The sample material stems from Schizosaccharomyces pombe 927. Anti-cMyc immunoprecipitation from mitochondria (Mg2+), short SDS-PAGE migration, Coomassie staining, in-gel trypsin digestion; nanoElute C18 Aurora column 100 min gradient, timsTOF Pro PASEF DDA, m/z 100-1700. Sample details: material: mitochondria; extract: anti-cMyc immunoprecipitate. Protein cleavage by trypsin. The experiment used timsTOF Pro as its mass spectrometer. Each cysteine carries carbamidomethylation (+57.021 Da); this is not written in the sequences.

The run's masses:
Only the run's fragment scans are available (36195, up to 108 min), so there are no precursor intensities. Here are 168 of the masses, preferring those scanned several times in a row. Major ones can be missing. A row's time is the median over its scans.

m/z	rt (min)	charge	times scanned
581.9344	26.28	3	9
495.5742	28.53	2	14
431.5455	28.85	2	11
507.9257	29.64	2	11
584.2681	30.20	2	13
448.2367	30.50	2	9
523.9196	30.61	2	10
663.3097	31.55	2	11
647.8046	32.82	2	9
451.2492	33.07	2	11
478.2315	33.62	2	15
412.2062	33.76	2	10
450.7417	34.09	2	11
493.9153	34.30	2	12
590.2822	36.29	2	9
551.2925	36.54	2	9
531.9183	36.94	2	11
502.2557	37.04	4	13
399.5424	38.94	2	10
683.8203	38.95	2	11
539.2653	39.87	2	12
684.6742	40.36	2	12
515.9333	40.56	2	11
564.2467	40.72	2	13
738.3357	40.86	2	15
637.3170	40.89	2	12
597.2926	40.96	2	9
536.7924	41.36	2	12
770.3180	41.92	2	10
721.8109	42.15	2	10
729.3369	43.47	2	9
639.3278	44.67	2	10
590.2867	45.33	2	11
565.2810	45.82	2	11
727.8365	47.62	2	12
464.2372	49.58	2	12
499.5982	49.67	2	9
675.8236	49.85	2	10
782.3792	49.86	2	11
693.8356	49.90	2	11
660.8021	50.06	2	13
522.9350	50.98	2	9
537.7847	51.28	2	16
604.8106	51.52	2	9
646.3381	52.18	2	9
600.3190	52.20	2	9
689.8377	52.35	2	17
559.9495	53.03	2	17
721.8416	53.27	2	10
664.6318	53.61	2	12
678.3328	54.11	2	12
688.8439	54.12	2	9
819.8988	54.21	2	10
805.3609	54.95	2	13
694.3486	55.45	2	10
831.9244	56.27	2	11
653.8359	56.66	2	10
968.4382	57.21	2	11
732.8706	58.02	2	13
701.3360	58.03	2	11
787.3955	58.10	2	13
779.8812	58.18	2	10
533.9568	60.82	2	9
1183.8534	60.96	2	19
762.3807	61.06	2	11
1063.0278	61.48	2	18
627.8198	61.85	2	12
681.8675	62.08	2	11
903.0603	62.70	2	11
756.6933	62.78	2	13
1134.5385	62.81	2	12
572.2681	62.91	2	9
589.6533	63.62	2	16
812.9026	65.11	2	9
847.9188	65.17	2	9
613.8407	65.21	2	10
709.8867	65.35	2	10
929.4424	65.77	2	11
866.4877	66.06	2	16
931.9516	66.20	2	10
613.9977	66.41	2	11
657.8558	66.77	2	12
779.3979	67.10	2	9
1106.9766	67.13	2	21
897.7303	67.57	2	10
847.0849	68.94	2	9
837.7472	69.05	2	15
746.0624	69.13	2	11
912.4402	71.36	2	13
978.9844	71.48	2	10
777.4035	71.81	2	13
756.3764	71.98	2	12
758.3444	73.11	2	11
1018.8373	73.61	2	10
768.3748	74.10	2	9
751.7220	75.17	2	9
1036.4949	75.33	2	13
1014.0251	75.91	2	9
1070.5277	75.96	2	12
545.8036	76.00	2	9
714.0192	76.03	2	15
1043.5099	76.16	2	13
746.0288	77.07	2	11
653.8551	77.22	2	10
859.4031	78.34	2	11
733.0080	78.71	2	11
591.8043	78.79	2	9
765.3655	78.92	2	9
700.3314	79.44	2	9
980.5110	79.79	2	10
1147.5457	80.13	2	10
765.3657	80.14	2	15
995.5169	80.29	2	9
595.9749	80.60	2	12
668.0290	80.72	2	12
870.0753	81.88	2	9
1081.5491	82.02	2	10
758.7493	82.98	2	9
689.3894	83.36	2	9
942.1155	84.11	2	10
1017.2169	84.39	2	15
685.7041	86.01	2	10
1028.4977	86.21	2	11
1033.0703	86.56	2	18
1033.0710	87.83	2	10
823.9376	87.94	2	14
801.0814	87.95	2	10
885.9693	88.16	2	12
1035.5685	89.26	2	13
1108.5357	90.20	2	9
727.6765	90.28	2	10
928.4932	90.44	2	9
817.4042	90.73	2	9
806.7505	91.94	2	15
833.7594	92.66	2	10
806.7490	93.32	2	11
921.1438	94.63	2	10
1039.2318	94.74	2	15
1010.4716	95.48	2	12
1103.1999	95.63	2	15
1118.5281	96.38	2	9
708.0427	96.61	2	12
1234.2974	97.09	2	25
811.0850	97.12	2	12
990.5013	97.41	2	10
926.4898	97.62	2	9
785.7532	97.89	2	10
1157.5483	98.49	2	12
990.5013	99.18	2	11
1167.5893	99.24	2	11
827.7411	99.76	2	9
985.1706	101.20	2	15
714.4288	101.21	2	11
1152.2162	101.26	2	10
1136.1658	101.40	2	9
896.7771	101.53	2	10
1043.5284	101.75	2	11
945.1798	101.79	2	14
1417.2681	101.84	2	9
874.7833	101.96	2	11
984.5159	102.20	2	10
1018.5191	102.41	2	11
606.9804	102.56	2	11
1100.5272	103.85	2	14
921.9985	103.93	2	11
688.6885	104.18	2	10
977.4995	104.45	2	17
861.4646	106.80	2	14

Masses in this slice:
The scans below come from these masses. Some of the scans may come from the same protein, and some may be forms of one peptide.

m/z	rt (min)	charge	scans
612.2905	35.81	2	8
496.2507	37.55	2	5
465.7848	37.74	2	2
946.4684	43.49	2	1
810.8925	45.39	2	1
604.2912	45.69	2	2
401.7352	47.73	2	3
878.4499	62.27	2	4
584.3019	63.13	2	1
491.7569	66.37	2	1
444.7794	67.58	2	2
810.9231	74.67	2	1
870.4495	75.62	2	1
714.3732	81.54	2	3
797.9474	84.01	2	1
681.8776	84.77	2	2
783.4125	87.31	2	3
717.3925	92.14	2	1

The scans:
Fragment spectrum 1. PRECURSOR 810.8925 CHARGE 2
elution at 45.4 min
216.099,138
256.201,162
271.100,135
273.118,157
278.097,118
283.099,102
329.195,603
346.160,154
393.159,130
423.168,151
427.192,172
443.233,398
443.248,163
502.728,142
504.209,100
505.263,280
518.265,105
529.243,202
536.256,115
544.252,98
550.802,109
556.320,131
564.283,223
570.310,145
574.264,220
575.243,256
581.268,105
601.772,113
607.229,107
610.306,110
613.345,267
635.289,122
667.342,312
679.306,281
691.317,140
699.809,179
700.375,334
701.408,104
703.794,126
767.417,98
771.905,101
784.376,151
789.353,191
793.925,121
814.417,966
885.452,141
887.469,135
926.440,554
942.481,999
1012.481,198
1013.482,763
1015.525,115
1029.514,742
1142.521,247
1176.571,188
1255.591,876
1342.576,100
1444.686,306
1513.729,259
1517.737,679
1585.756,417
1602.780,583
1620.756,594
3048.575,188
Peptide: ASQGTFSGANSGLNPGR
Confidence: 0.99
From: Post-transcriptional regulator mkt1 (mkt1, Q9UTN2)
Marked peaks: 329.195 y(3); 443.233 y(4); 556.320 y(5); 613.345 y(6); 700.375 y(7); 814.417 y(8); 885.452 y(9); 942.481 y(10); 1029.514 y(11); 1176.571 y(12); 679.306 b(7); 1012.481 y(11)-NH3; 1444.686 y(15)-H2O; 427.192 b(5)-H2O; 574.264 b(6)-H2O; 575.243 b(6)-NH3; 789.353 b(9)-H2O; 216.099 int(SGA); 273.118 int(SQG)

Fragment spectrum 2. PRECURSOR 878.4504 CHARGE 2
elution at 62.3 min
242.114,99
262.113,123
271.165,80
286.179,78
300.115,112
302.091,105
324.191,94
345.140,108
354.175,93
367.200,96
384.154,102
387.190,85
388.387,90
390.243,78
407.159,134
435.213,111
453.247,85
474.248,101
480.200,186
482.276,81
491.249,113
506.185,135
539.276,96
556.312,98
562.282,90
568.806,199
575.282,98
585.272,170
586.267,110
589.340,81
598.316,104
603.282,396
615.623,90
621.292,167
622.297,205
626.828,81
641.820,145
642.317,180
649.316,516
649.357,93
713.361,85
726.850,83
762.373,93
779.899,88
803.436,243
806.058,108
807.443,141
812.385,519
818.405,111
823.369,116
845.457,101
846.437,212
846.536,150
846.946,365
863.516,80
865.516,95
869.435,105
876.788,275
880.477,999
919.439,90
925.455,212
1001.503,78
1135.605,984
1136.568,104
Peptide: TLASTM[Oxidation]PIIYSASDAAK
Confidence: 0.99
From: Uncharacterized protein C594.04c (SPCC594.04c, O74507)
Marked peaks: 491.249 y(5); 562.282 y(6); 649.316 y(7); 812.385 y(8); 925.455 y(9); 1135.605 y(11); 641.820 y(12)++; 286.179 b(3); 474.248 b(5); 621.292 b(6); 387.190 y(4)-NH3; 726.850 y(14)-H2O++; 762.373 y(15)-H2O++; 603.282 b(6)-H2O; 869.435 prec-H2O++; 345.140 int(ASDA); 407.159 int(ASTM[Oxidation]); 642.317 y(12)++ isotope

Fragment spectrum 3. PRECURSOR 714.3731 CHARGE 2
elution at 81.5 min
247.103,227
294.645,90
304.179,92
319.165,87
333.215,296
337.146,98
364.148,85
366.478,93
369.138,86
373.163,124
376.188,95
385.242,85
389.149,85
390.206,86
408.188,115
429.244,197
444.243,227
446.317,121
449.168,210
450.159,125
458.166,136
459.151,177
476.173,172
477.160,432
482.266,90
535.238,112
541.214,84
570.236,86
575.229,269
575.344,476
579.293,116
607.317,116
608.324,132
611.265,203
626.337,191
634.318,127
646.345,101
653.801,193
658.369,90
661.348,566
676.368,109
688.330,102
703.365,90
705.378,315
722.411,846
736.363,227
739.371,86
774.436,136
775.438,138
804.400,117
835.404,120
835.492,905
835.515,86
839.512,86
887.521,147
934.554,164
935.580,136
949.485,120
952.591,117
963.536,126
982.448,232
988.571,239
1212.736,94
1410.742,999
Peptide: QYDSVLFLESVK
Confidence: 0.90
From: Peroxisomal membrane protein PEX16 (pex16, O94516)
Marked peaks: 333.215 y(3); 575.344 y(5); 722.411 y(6); 835.492 y(7); 934.554 y(8); 444.243 y(4)-H2O; 389.149 b(3)-H2O; 476.173 b(4)-H2O; 477.160 b(4)-NH3; 688.330 b(6)-H2O; 835.404 b(7)-H2O; 949.485 b(8)-NH3; 705.378 prec-H2O++; 390.206 int(FLE)
Probably co-isolated: HIALGDEMDSSTLISLANEK [z=3] - 736.363 b(7); 774.436 y(7); 887.521 y(8); 988.571 y(9)

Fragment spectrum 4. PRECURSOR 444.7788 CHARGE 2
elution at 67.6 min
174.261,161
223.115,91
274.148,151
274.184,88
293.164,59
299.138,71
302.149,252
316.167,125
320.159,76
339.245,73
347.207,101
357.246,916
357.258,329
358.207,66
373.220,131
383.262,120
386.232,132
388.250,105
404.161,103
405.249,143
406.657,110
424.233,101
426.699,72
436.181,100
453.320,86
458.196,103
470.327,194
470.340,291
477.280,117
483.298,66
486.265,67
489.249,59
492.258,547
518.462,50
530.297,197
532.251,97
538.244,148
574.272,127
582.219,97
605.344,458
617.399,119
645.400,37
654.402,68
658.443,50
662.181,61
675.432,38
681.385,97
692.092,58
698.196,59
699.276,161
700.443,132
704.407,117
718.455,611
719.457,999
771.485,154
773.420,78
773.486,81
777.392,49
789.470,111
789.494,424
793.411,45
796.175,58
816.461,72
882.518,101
Peptide: VATFLPIK
Confidence: 0.99
From: Post-transcriptional regulator mkt1 (mkt1, Q9UTN2)
Marked peaks: 357.246 y(3); 470.340 y(4); 617.399 y(5); 718.455 y(6); 789.494 y(7); 700.443 y(6)-H2O; 771.485 y(7)-H2O

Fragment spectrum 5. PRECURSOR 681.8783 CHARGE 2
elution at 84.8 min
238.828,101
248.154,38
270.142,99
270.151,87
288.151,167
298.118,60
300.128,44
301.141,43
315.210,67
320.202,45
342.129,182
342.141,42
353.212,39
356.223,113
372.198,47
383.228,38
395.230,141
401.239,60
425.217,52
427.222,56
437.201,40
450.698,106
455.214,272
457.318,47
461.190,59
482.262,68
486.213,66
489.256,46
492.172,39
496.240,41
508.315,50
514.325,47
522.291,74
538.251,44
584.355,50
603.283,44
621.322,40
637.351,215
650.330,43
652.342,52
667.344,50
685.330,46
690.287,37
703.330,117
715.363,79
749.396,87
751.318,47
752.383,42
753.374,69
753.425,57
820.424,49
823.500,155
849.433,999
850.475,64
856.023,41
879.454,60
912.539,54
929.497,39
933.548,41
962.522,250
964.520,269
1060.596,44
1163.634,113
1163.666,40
Peptide: LSSILPDEIFTK
Confidence: 0.99
From: Peroxisomal membrane protein PEX16 (pex16, O94516)
Marked peaks: 395.230 y(3); 508.315 y(4); 637.351 y(5); 752.383 y(6); 849.433 y(7); 425.217 y(7)++; 962.522 y(8); 288.151 b(3); 401.239 b(4); 514.325 b(5); 270.142 b(3)-H2O; 383.228 b(4)-H2O; 342.129 int(PDE); 455.214 int(LPDE); 703.330 int(PDEIFT)

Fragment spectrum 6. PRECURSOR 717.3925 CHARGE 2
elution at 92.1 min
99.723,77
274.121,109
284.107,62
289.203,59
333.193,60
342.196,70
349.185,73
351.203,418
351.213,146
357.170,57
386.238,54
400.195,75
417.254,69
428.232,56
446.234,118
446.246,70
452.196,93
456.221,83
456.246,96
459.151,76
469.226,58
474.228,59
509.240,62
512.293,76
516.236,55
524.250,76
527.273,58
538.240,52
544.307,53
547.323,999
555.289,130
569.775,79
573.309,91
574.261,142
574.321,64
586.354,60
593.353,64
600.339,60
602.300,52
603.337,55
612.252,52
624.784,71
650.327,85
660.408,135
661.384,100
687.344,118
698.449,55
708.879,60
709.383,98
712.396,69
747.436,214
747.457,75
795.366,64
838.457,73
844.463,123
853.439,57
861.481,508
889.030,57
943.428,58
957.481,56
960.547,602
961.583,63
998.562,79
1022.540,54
Peptide: SLSWVNSIPVFGK
Confidence: 0.99
From: Peroxisomal membrane protein PEX16 (pex16, O94516)
Marked peaks: 351.203 y(3); 547.323 y(5); 660.408 y(6); 747.436 y(7); 861.481 y(8); 960.547 y(9); 474.228 b(4); 573.309 b(5); 687.344 b(6); 333.193 y(3)-H2O; 844.463 y(8)-NH3; 456.221 b(4)-H2O; 555.289 b(5)-H2O; 708.879 prec-NH3++; 400.195 int(WVN); 709.383 prec-NH3++ isotope

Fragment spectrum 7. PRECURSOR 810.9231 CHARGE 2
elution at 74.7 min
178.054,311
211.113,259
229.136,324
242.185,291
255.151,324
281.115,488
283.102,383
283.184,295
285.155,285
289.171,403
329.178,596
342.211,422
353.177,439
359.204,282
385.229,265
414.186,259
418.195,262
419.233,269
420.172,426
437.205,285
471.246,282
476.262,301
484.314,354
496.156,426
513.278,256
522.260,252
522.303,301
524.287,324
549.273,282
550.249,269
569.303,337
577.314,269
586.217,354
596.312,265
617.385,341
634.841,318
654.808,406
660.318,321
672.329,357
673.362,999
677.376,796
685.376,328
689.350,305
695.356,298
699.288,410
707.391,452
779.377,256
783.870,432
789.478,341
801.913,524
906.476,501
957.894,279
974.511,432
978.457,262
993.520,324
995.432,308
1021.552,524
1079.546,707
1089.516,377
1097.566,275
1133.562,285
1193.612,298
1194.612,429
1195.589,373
Peptide: LNTVNSSLDFLQNR
Confidence: 0.90
From: Peroxisomal membrane protein PEX16 (pex16, O94516)
Marked peaks: 677.376 y(5); 1079.546 y(9); 1193.612 y(10); 329.178 b(3); 513.278 y(4)-NH3; 974.511 y(8)-H2O; 524.287 b(5)-H2O; 801.913 prec-H2O++; 1194.612 y(10) isotope

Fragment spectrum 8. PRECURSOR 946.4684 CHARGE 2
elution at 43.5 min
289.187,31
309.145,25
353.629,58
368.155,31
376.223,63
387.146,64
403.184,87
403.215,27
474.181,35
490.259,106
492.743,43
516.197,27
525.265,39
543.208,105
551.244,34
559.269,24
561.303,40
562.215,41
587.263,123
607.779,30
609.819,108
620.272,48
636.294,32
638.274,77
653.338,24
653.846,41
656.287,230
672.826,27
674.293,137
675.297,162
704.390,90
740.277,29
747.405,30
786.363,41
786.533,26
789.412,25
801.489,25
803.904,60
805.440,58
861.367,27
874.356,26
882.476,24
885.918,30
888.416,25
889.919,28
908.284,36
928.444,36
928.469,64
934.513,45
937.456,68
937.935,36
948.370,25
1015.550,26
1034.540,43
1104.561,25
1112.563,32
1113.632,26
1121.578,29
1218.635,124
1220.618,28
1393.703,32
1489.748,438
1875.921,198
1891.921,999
Peptide: ISSDPSSPSTQTTINSAAK
Confidence: 0.99
From: Post-transcriptional regulator mkt1 (mkt1, Q9UTN2)
Marked peaks: 289.187 y(3); 376.223 y(4); 490.259 y(5); 704.390 y(7); 805.440 y(8); 1034.540 y(10); 1121.578 y(11); 561.303 y(11)++; 1218.635 y(12); 609.819 y(12)++; 653.338 y(13)++; 1489.748 y(15); 889.919 y(18)++; 403.184 b(4); 587.263 b(6); 674.293 b(7); 1104.561 y(11)-NH3; 656.287 b(7)-H2O; 559.269 a(6); 937.456 prec-H2O++; 937.935 prec-NH3++; 1891.921 prec

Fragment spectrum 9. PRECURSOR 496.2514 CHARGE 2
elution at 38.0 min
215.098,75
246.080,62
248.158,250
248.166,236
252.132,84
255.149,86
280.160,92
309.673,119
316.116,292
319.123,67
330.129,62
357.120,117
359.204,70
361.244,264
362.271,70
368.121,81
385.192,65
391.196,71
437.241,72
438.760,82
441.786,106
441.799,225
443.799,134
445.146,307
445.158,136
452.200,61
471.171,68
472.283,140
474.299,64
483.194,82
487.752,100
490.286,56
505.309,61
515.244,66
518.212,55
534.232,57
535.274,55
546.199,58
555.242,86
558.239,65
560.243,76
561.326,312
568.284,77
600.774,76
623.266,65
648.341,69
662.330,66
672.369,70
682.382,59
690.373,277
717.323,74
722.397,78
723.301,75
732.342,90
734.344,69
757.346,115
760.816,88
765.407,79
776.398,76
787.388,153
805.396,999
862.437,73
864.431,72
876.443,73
Peptide: SVDEAELTK
Confidence: 0.99
From: SRP-independent targeting protein 3 homolog (pho88, O42940)
Marked peaks: 248.158 y(2); 361.244 y(3); 490.286 y(4); 561.326 y(5); 690.373 y(6); 805.396 y(7); 472.283 y(4)-H2O; 672.369 y(6)-H2O; 787.388 y(7)-H2O; 316.116 int(DEA); 330.129 int(EAE); 445.158 int(DEAE)

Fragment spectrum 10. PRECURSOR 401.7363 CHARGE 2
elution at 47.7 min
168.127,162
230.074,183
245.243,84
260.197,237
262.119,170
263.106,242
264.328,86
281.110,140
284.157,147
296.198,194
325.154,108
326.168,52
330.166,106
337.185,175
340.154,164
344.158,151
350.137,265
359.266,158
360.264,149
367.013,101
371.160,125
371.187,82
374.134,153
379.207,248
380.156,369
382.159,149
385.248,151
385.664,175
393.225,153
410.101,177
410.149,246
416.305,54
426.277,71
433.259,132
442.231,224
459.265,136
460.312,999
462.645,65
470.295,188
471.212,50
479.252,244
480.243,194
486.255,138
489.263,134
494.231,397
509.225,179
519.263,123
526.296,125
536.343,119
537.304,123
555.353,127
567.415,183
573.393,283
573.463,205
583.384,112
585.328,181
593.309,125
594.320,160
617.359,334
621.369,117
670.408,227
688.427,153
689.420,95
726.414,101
Peptide: NDLTVLK
Confidence: 0.99
From: SRP-independent targeting protein 3 homolog (pho88, O42940)
Marked peaks: 260.197 y(2); 359.266 y(3); 460.312 y(4); 573.393 y(5); 688.427 y(6); 230.074 b(2); 670.408 y(6)-H2O; 325.154 b(3)-H2O; 393.225 prec-NH3++; 330.166 int(DLT)

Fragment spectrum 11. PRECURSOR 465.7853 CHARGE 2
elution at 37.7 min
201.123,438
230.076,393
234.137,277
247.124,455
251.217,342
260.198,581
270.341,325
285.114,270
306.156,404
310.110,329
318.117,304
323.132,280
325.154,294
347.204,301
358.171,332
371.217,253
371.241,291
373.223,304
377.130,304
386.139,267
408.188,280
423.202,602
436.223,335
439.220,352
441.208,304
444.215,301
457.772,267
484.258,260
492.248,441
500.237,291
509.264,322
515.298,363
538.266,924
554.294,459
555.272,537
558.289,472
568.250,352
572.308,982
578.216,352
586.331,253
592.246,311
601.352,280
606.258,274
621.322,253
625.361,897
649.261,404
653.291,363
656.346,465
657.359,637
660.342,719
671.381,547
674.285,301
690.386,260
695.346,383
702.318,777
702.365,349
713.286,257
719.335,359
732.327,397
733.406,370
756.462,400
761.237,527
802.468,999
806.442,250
Peptide: KNDLTVLK
Confidence: 0.85
From: SRP-independent targeting protein 3 homolog (pho88, O42940)
Marked peaks: 260.198 y(2); 802.468 y(7); 358.171 b(3); 572.308 b(5); 671.381 b(6); 554.294 b(5)-H2O; 555.272 b(5)-NH3

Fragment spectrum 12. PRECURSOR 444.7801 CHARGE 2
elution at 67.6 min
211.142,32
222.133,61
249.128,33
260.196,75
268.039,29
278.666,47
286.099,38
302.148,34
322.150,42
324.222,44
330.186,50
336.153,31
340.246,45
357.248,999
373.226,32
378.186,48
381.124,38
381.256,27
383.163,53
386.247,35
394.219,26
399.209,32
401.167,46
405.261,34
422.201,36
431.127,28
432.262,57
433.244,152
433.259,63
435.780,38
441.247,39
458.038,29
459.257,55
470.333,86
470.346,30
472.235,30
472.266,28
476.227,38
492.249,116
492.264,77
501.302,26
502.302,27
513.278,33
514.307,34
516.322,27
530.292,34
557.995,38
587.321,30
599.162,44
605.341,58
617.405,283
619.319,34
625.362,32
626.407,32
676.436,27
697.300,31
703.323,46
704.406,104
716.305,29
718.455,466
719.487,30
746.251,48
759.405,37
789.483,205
Same precursor as scan 4 and at about the same time. Recurring here: that scan's y(3), y(4), y(5), y(6) and y(7).
Peptide: VATFLPIK
Confidence: 0.99
From: Post-transcriptional regulator mkt1 (mkt1, Q9UTN2)
Marked peaks: 260.196 y(2); 357.248 y(3); 470.333 y(4); 617.405 y(5); 718.455 y(6); 789.483 y(7); 514.307 b(5)-H2O; 435.780 prec-H2O++; 211.142 int(LP); 433.244 int(ATFL); 459.257 int(TFLP)

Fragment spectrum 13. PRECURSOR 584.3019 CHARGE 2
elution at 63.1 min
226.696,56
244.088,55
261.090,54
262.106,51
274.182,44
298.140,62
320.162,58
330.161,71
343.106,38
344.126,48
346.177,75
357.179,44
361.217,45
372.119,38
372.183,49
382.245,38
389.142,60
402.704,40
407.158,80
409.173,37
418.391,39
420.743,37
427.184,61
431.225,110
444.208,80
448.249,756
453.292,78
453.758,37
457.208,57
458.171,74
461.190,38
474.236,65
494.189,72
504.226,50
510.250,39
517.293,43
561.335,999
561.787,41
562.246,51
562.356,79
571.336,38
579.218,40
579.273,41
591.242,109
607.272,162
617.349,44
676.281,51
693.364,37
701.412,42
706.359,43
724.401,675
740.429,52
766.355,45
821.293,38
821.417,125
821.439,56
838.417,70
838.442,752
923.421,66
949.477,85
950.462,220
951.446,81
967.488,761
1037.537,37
Peptide: SLENYISSVR
Confidence: 0.99
From: Peroxisomal membrane protein PEX16 (pex16, O94516)
Marked peaks: 361.217 y(3); 448.249 y(4); 561.335 y(5); 724.401 y(6); 838.442 y(7); 967.488 y(8); 330.161 b(3); 444.208 b(4); 607.272 b(5); 431.225 y(4)-NH3; 821.417 y(7)-NH3; 949.477 y(8)-H2O; 950.462 y(8)-NH3; 427.184 b(4)-NH3; 579.273 a(5); 357.179 int(LEN); 407.158 int(ENY)

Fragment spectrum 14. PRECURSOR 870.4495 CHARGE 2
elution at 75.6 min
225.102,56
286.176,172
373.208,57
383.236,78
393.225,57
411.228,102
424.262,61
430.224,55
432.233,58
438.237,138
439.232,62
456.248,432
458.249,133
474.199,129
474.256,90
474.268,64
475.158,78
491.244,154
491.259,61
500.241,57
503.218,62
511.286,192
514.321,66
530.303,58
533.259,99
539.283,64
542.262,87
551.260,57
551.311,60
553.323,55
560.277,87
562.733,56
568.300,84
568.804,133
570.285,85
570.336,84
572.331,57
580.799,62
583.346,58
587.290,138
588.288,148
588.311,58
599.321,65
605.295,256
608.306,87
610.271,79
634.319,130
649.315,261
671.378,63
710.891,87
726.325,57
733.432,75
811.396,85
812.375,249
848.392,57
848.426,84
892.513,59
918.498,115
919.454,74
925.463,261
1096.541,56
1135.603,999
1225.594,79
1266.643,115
Compared with scan 2, the neutral mass is about 16.00 Da lighter. Recurring here: scan 2's b(3), b(5), y(5), y(7), y(8), y(9) and y(11). Moved by the same mass: that scan's b(6) to 605.295.
Peptide: TLASTMPIIYSASDAAK
Confidence: 0.99
From: Uncharacterized protein C594.04c (SPCC594.04c, O74507)
Marked peaks: 491.244 y(5); 649.315 y(7); 812.375 y(8); 925.463 y(9); 1135.603 y(11); 568.300 y(11)++; 1266.643 y(12); 286.176 b(3); 373.208 b(4); 474.256 b(5); 605.295 b(6); 456.248 b(5)-H2O; 587.290 b(6)-H2O

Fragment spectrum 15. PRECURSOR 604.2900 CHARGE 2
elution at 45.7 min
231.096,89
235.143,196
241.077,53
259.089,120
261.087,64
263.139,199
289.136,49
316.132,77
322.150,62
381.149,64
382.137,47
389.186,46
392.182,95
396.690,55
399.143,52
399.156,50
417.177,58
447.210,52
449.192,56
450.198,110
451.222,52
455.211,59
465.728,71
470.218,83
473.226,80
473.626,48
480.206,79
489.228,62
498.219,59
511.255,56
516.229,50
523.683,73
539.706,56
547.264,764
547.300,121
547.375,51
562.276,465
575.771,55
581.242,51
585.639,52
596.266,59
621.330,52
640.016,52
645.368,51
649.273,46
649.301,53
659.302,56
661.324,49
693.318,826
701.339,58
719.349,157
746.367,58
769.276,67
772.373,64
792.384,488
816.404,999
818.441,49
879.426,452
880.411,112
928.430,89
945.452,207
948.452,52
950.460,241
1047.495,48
Peptide: YVEPATPMSGR
Confidence: 0.90
From: SRP-independent targeting protein 3 homolog (pho88, O42940)
Marked peaks: 547.264 y(5); 719.349 y(7); 816.404 y(8); 945.452 y(9); 473.226 y(9)++; 263.139 b(2); 392.182 b(3); 489.228 b(4); 661.324 b(6); 701.339 y(7)-H2O; 928.430 y(9)-NH3; 235.143 a(2); 316.132 int(PMS); 417.177 int(TPMS)

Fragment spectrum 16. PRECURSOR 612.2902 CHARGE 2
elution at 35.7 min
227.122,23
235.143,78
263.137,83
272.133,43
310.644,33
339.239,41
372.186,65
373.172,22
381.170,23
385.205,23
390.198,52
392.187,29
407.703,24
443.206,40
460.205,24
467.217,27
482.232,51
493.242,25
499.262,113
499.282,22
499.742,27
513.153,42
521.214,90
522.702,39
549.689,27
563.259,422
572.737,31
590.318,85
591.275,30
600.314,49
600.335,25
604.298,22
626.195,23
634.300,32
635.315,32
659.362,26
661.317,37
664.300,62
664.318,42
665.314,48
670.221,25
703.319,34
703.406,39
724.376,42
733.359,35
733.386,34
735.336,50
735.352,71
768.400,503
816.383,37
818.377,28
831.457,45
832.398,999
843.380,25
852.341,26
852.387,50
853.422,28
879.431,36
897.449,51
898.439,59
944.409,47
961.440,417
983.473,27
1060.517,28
Relative to scan 15, the neutral mass is about 16.00 Da heavier. Recurring here: that scan's b(2), b(3) and b(6). Shifted by that mass: that scan's y(5) to 563.259, y(7) to 735.352, y(8) to 832.398, y(9) to 961.440.
Peptide: YVEPATPM[Oxidation]SGR
Confidence: 0.99
From: SRP-independent targeting protein 3 homolog (pho88, O42940)
Marked peaks: 563.259 y(5); 664.300 y(6); 735.352 y(7); 832.398 y(8); 961.440 y(9); 1060.517 y(10); 263.137 b(2); 392.187 b(3); 661.317 b(6); 499.262 y(5)-CH4SO; 600.314 y(6)-CH4SO; 768.400 y(8)-CH4SO; 407.703 y(8)-H2O++; 944.409 y(9)-NH3; 235.143 a(2)

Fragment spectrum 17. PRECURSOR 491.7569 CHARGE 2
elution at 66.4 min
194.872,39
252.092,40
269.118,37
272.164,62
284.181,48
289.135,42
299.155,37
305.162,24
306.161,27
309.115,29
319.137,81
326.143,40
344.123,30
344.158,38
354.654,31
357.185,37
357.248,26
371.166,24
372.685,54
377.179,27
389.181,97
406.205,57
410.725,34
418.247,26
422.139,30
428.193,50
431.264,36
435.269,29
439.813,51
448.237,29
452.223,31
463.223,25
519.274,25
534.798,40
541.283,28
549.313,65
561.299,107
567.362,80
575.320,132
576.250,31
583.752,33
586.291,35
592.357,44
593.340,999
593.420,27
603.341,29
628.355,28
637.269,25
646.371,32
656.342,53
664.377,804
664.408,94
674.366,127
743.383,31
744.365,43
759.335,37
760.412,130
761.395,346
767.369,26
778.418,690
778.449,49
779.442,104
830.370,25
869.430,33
Peptide: GFNATGLFR
Confidence: 0.99
From: Uncharacterized protein C594.04c (SPCC594.04c, O74507)
Marked peaks: 435.269 y(3); 593.340 y(5); 664.377 y(6); 778.418 y(7); 319.137 b(3); 305.162 y(2)-NH3; 418.247 y(3)-NH3; 646.371 y(6)-H2O; 760.412 y(7)-H2O; 761.395 y(7)-NH3; 344.158 int(NATG)

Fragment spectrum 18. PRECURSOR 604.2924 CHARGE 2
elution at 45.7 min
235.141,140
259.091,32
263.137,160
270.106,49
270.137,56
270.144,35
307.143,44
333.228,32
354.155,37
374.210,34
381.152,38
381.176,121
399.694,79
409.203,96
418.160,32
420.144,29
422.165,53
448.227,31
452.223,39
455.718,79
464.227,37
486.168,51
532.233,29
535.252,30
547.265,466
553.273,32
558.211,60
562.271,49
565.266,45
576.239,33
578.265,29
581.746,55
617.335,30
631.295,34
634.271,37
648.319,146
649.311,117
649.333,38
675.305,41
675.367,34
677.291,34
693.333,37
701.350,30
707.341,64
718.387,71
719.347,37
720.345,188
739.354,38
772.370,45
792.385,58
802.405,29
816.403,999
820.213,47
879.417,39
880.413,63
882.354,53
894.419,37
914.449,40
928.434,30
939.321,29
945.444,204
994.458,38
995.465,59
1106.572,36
The same precursor as scan 15 and at about the same time. The peaks in common include that scan's b(2), y(5), y(7), y(8) and y(9).
Peptide: YVEPATPMSGR
Confidence: 0.99
From: SRP-independent targeting protein 3 homolog (pho88, O42940)
Marked peaks: 547.265 y(5); 648.319 y(6); 719.347 y(7); 816.403 y(8); 945.444 y(9); 263.137 b(2); 631.295 y(6)-NH3; 399.694 y(8)-H2O++; 464.227 y(9)-H2O++; 235.141 a(2); 270.144 int(PAT)

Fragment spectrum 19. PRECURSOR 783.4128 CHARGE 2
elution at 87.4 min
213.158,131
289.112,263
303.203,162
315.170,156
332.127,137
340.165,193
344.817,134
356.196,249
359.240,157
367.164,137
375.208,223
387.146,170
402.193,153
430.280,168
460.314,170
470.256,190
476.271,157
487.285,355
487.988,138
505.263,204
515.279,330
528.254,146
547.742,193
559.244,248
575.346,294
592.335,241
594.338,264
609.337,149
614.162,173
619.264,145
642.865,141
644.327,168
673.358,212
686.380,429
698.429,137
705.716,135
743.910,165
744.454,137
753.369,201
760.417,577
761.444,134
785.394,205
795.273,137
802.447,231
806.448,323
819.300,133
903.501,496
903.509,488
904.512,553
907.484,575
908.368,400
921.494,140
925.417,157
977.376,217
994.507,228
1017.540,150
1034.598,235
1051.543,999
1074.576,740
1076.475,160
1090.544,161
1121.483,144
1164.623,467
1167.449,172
Peptide: SSGGLLGSFGQVLTDK
Confidence: 0.99
From: SRP-independent targeting protein 3 homolog (pho88, O42940)
Marked peaks: 476.271 y(4); 575.346 y(5); 760.417 y(7); 907.484 y(8); 994.507 y(9); 1051.543 y(10); 1164.623 y(11); 289.112 b(4); 402.193 b(5); 515.279 b(6); 1090.544 b(12); 686.380 y(6)-NH3; 487.285 a(6)

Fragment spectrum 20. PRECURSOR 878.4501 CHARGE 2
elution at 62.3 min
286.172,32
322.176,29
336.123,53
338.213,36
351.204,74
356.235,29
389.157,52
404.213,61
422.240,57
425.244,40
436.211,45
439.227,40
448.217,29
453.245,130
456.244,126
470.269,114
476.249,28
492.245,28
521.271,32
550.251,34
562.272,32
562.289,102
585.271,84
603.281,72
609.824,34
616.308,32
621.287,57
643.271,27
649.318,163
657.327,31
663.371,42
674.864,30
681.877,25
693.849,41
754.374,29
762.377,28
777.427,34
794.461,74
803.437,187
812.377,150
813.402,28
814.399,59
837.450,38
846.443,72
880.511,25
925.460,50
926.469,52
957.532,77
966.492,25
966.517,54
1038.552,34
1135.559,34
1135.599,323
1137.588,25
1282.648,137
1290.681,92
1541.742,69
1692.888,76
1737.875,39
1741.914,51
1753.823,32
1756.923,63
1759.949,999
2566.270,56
The same precursor as scan 2 and at about the same time. Recurring here: that scan's b(3), b(6), y(6), y(7), y(8), y(9) and y(11).
Peptide: TLASTM[Oxidation]PIIYSASDAAK
Confidence: 0.99
From: Uncharacterized protein C594.04c (SPCC594.04c, O74507)
Marked peaks: 404.213 y(4); 562.289 y(6); 649.318 y(7); 812.377 y(8); 925.460 y(9); 1038.552 y(10); 1135.599 y(11); 1282.648 y(12); 1541.742 y(15); 286.172 b(3); 621.287 b(6); 762.377 y(15)-H2O++; 456.244 b(5)-H2O; 603.281 b(6)-H2O; 813.402 b(8)-H2O; 880.511 b(9)-CH4SO; 846.443 prec-CH4SO++; 336.123 int(STM[Oxidation]); 926.469 y(9) isotope

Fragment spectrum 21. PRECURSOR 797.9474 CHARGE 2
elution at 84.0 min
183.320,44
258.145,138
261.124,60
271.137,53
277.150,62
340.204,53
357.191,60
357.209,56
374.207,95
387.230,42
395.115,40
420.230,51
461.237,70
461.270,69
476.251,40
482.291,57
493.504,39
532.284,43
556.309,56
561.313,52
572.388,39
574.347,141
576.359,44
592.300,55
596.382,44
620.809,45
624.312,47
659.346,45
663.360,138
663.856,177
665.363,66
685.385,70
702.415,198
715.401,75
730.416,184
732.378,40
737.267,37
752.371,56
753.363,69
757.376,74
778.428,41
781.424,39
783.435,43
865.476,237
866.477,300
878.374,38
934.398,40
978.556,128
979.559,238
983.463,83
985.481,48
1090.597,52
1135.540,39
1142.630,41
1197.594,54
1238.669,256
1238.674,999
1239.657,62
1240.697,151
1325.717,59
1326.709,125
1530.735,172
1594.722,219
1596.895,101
Peptide: VAVSPYLYQLSNLK
Confidence: 0.99
From: Uncharacterized protein C594.04c (SPCC594.04c, O74507)
Marked peaks: 461.270 y(4); 574.347 y(5); 702.415 y(6); 865.476 y(7); 978.556 y(8); 1238.674 y(10); 1325.717 y(11); 663.360 y(11)++; 357.209 b(4); 730.416 b(7); 685.385 y(6)-NH3; 258.145 int(AVS); 374.207 int(PYL); 461.237 int(SPYL); 663.856 y(11)++ isotope

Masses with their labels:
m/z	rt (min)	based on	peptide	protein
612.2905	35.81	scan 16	YVEPATPM[Oxidation]SGR	pho88
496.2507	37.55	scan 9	SVDEAELTK	pho88
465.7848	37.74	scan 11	KNDLTVLK	pho88
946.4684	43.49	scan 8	ISSDPSSPSTQTTINSAAK	mkt1
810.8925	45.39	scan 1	ASQGTFSGANSGLNPGR	mkt1
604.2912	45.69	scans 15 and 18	YVEPATPMSGR	pho88
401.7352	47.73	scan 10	NDLTVLK	pho88
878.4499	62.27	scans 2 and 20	TLASTM[Oxidation]PIIYSASDAAK	SPCC594.04c
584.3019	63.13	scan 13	SLENYISSVR	pex16
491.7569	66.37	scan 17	GFNATGLFR	SPCC594.04c
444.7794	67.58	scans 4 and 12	VATFLPIK	mkt1
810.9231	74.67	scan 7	LNTVNSSLDFLQNR	pex16
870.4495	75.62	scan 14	TLASTMPIIYSASDAAK	SPCC594.04c
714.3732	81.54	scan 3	QYDSVLFLESVK	pex16
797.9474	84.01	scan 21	VAVSPYLYQLSNLK	SPCC594.04c
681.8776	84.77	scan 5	LSSILPDEIFTK	pex16
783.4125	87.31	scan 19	SSGGLLGSFGQVLTDK	pho88
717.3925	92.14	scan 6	SLSWVNSIPVFGK	pex16

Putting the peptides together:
- Scans 1, 4, 8 and 12: 3 peptides of Post-transcriptional regulator mkt1 (mkt1, Q9UTN2). These scans cover residues 222-240, 404-420 and 636-643 of its 802 residues.
- Scans 2, 14, 17, 20 and 21: 3 peptides of Uncharacterized protein C594.04c (SPCC594.04c, O74507). These scans cover residues 2-18, 21-34 and 244-252 of its 344 residues.
- Scans 3, 5, 6, 7 and 13: 5 peptides of Peroxisomal membrane protein PEX16 (pex16, O94516). These scans cover residues 126-137, 194-207, 211-222, 329-341 and 353-362 of its 364 residues.
- Scans 9, 10, 11, 15, 16, 18 and 19: 5 peptides of SRP-independent targeting protein 3 homolog (pho88, O42940). These scans cover residues 66-84, 165-180 and 182-190 of its 194 residues.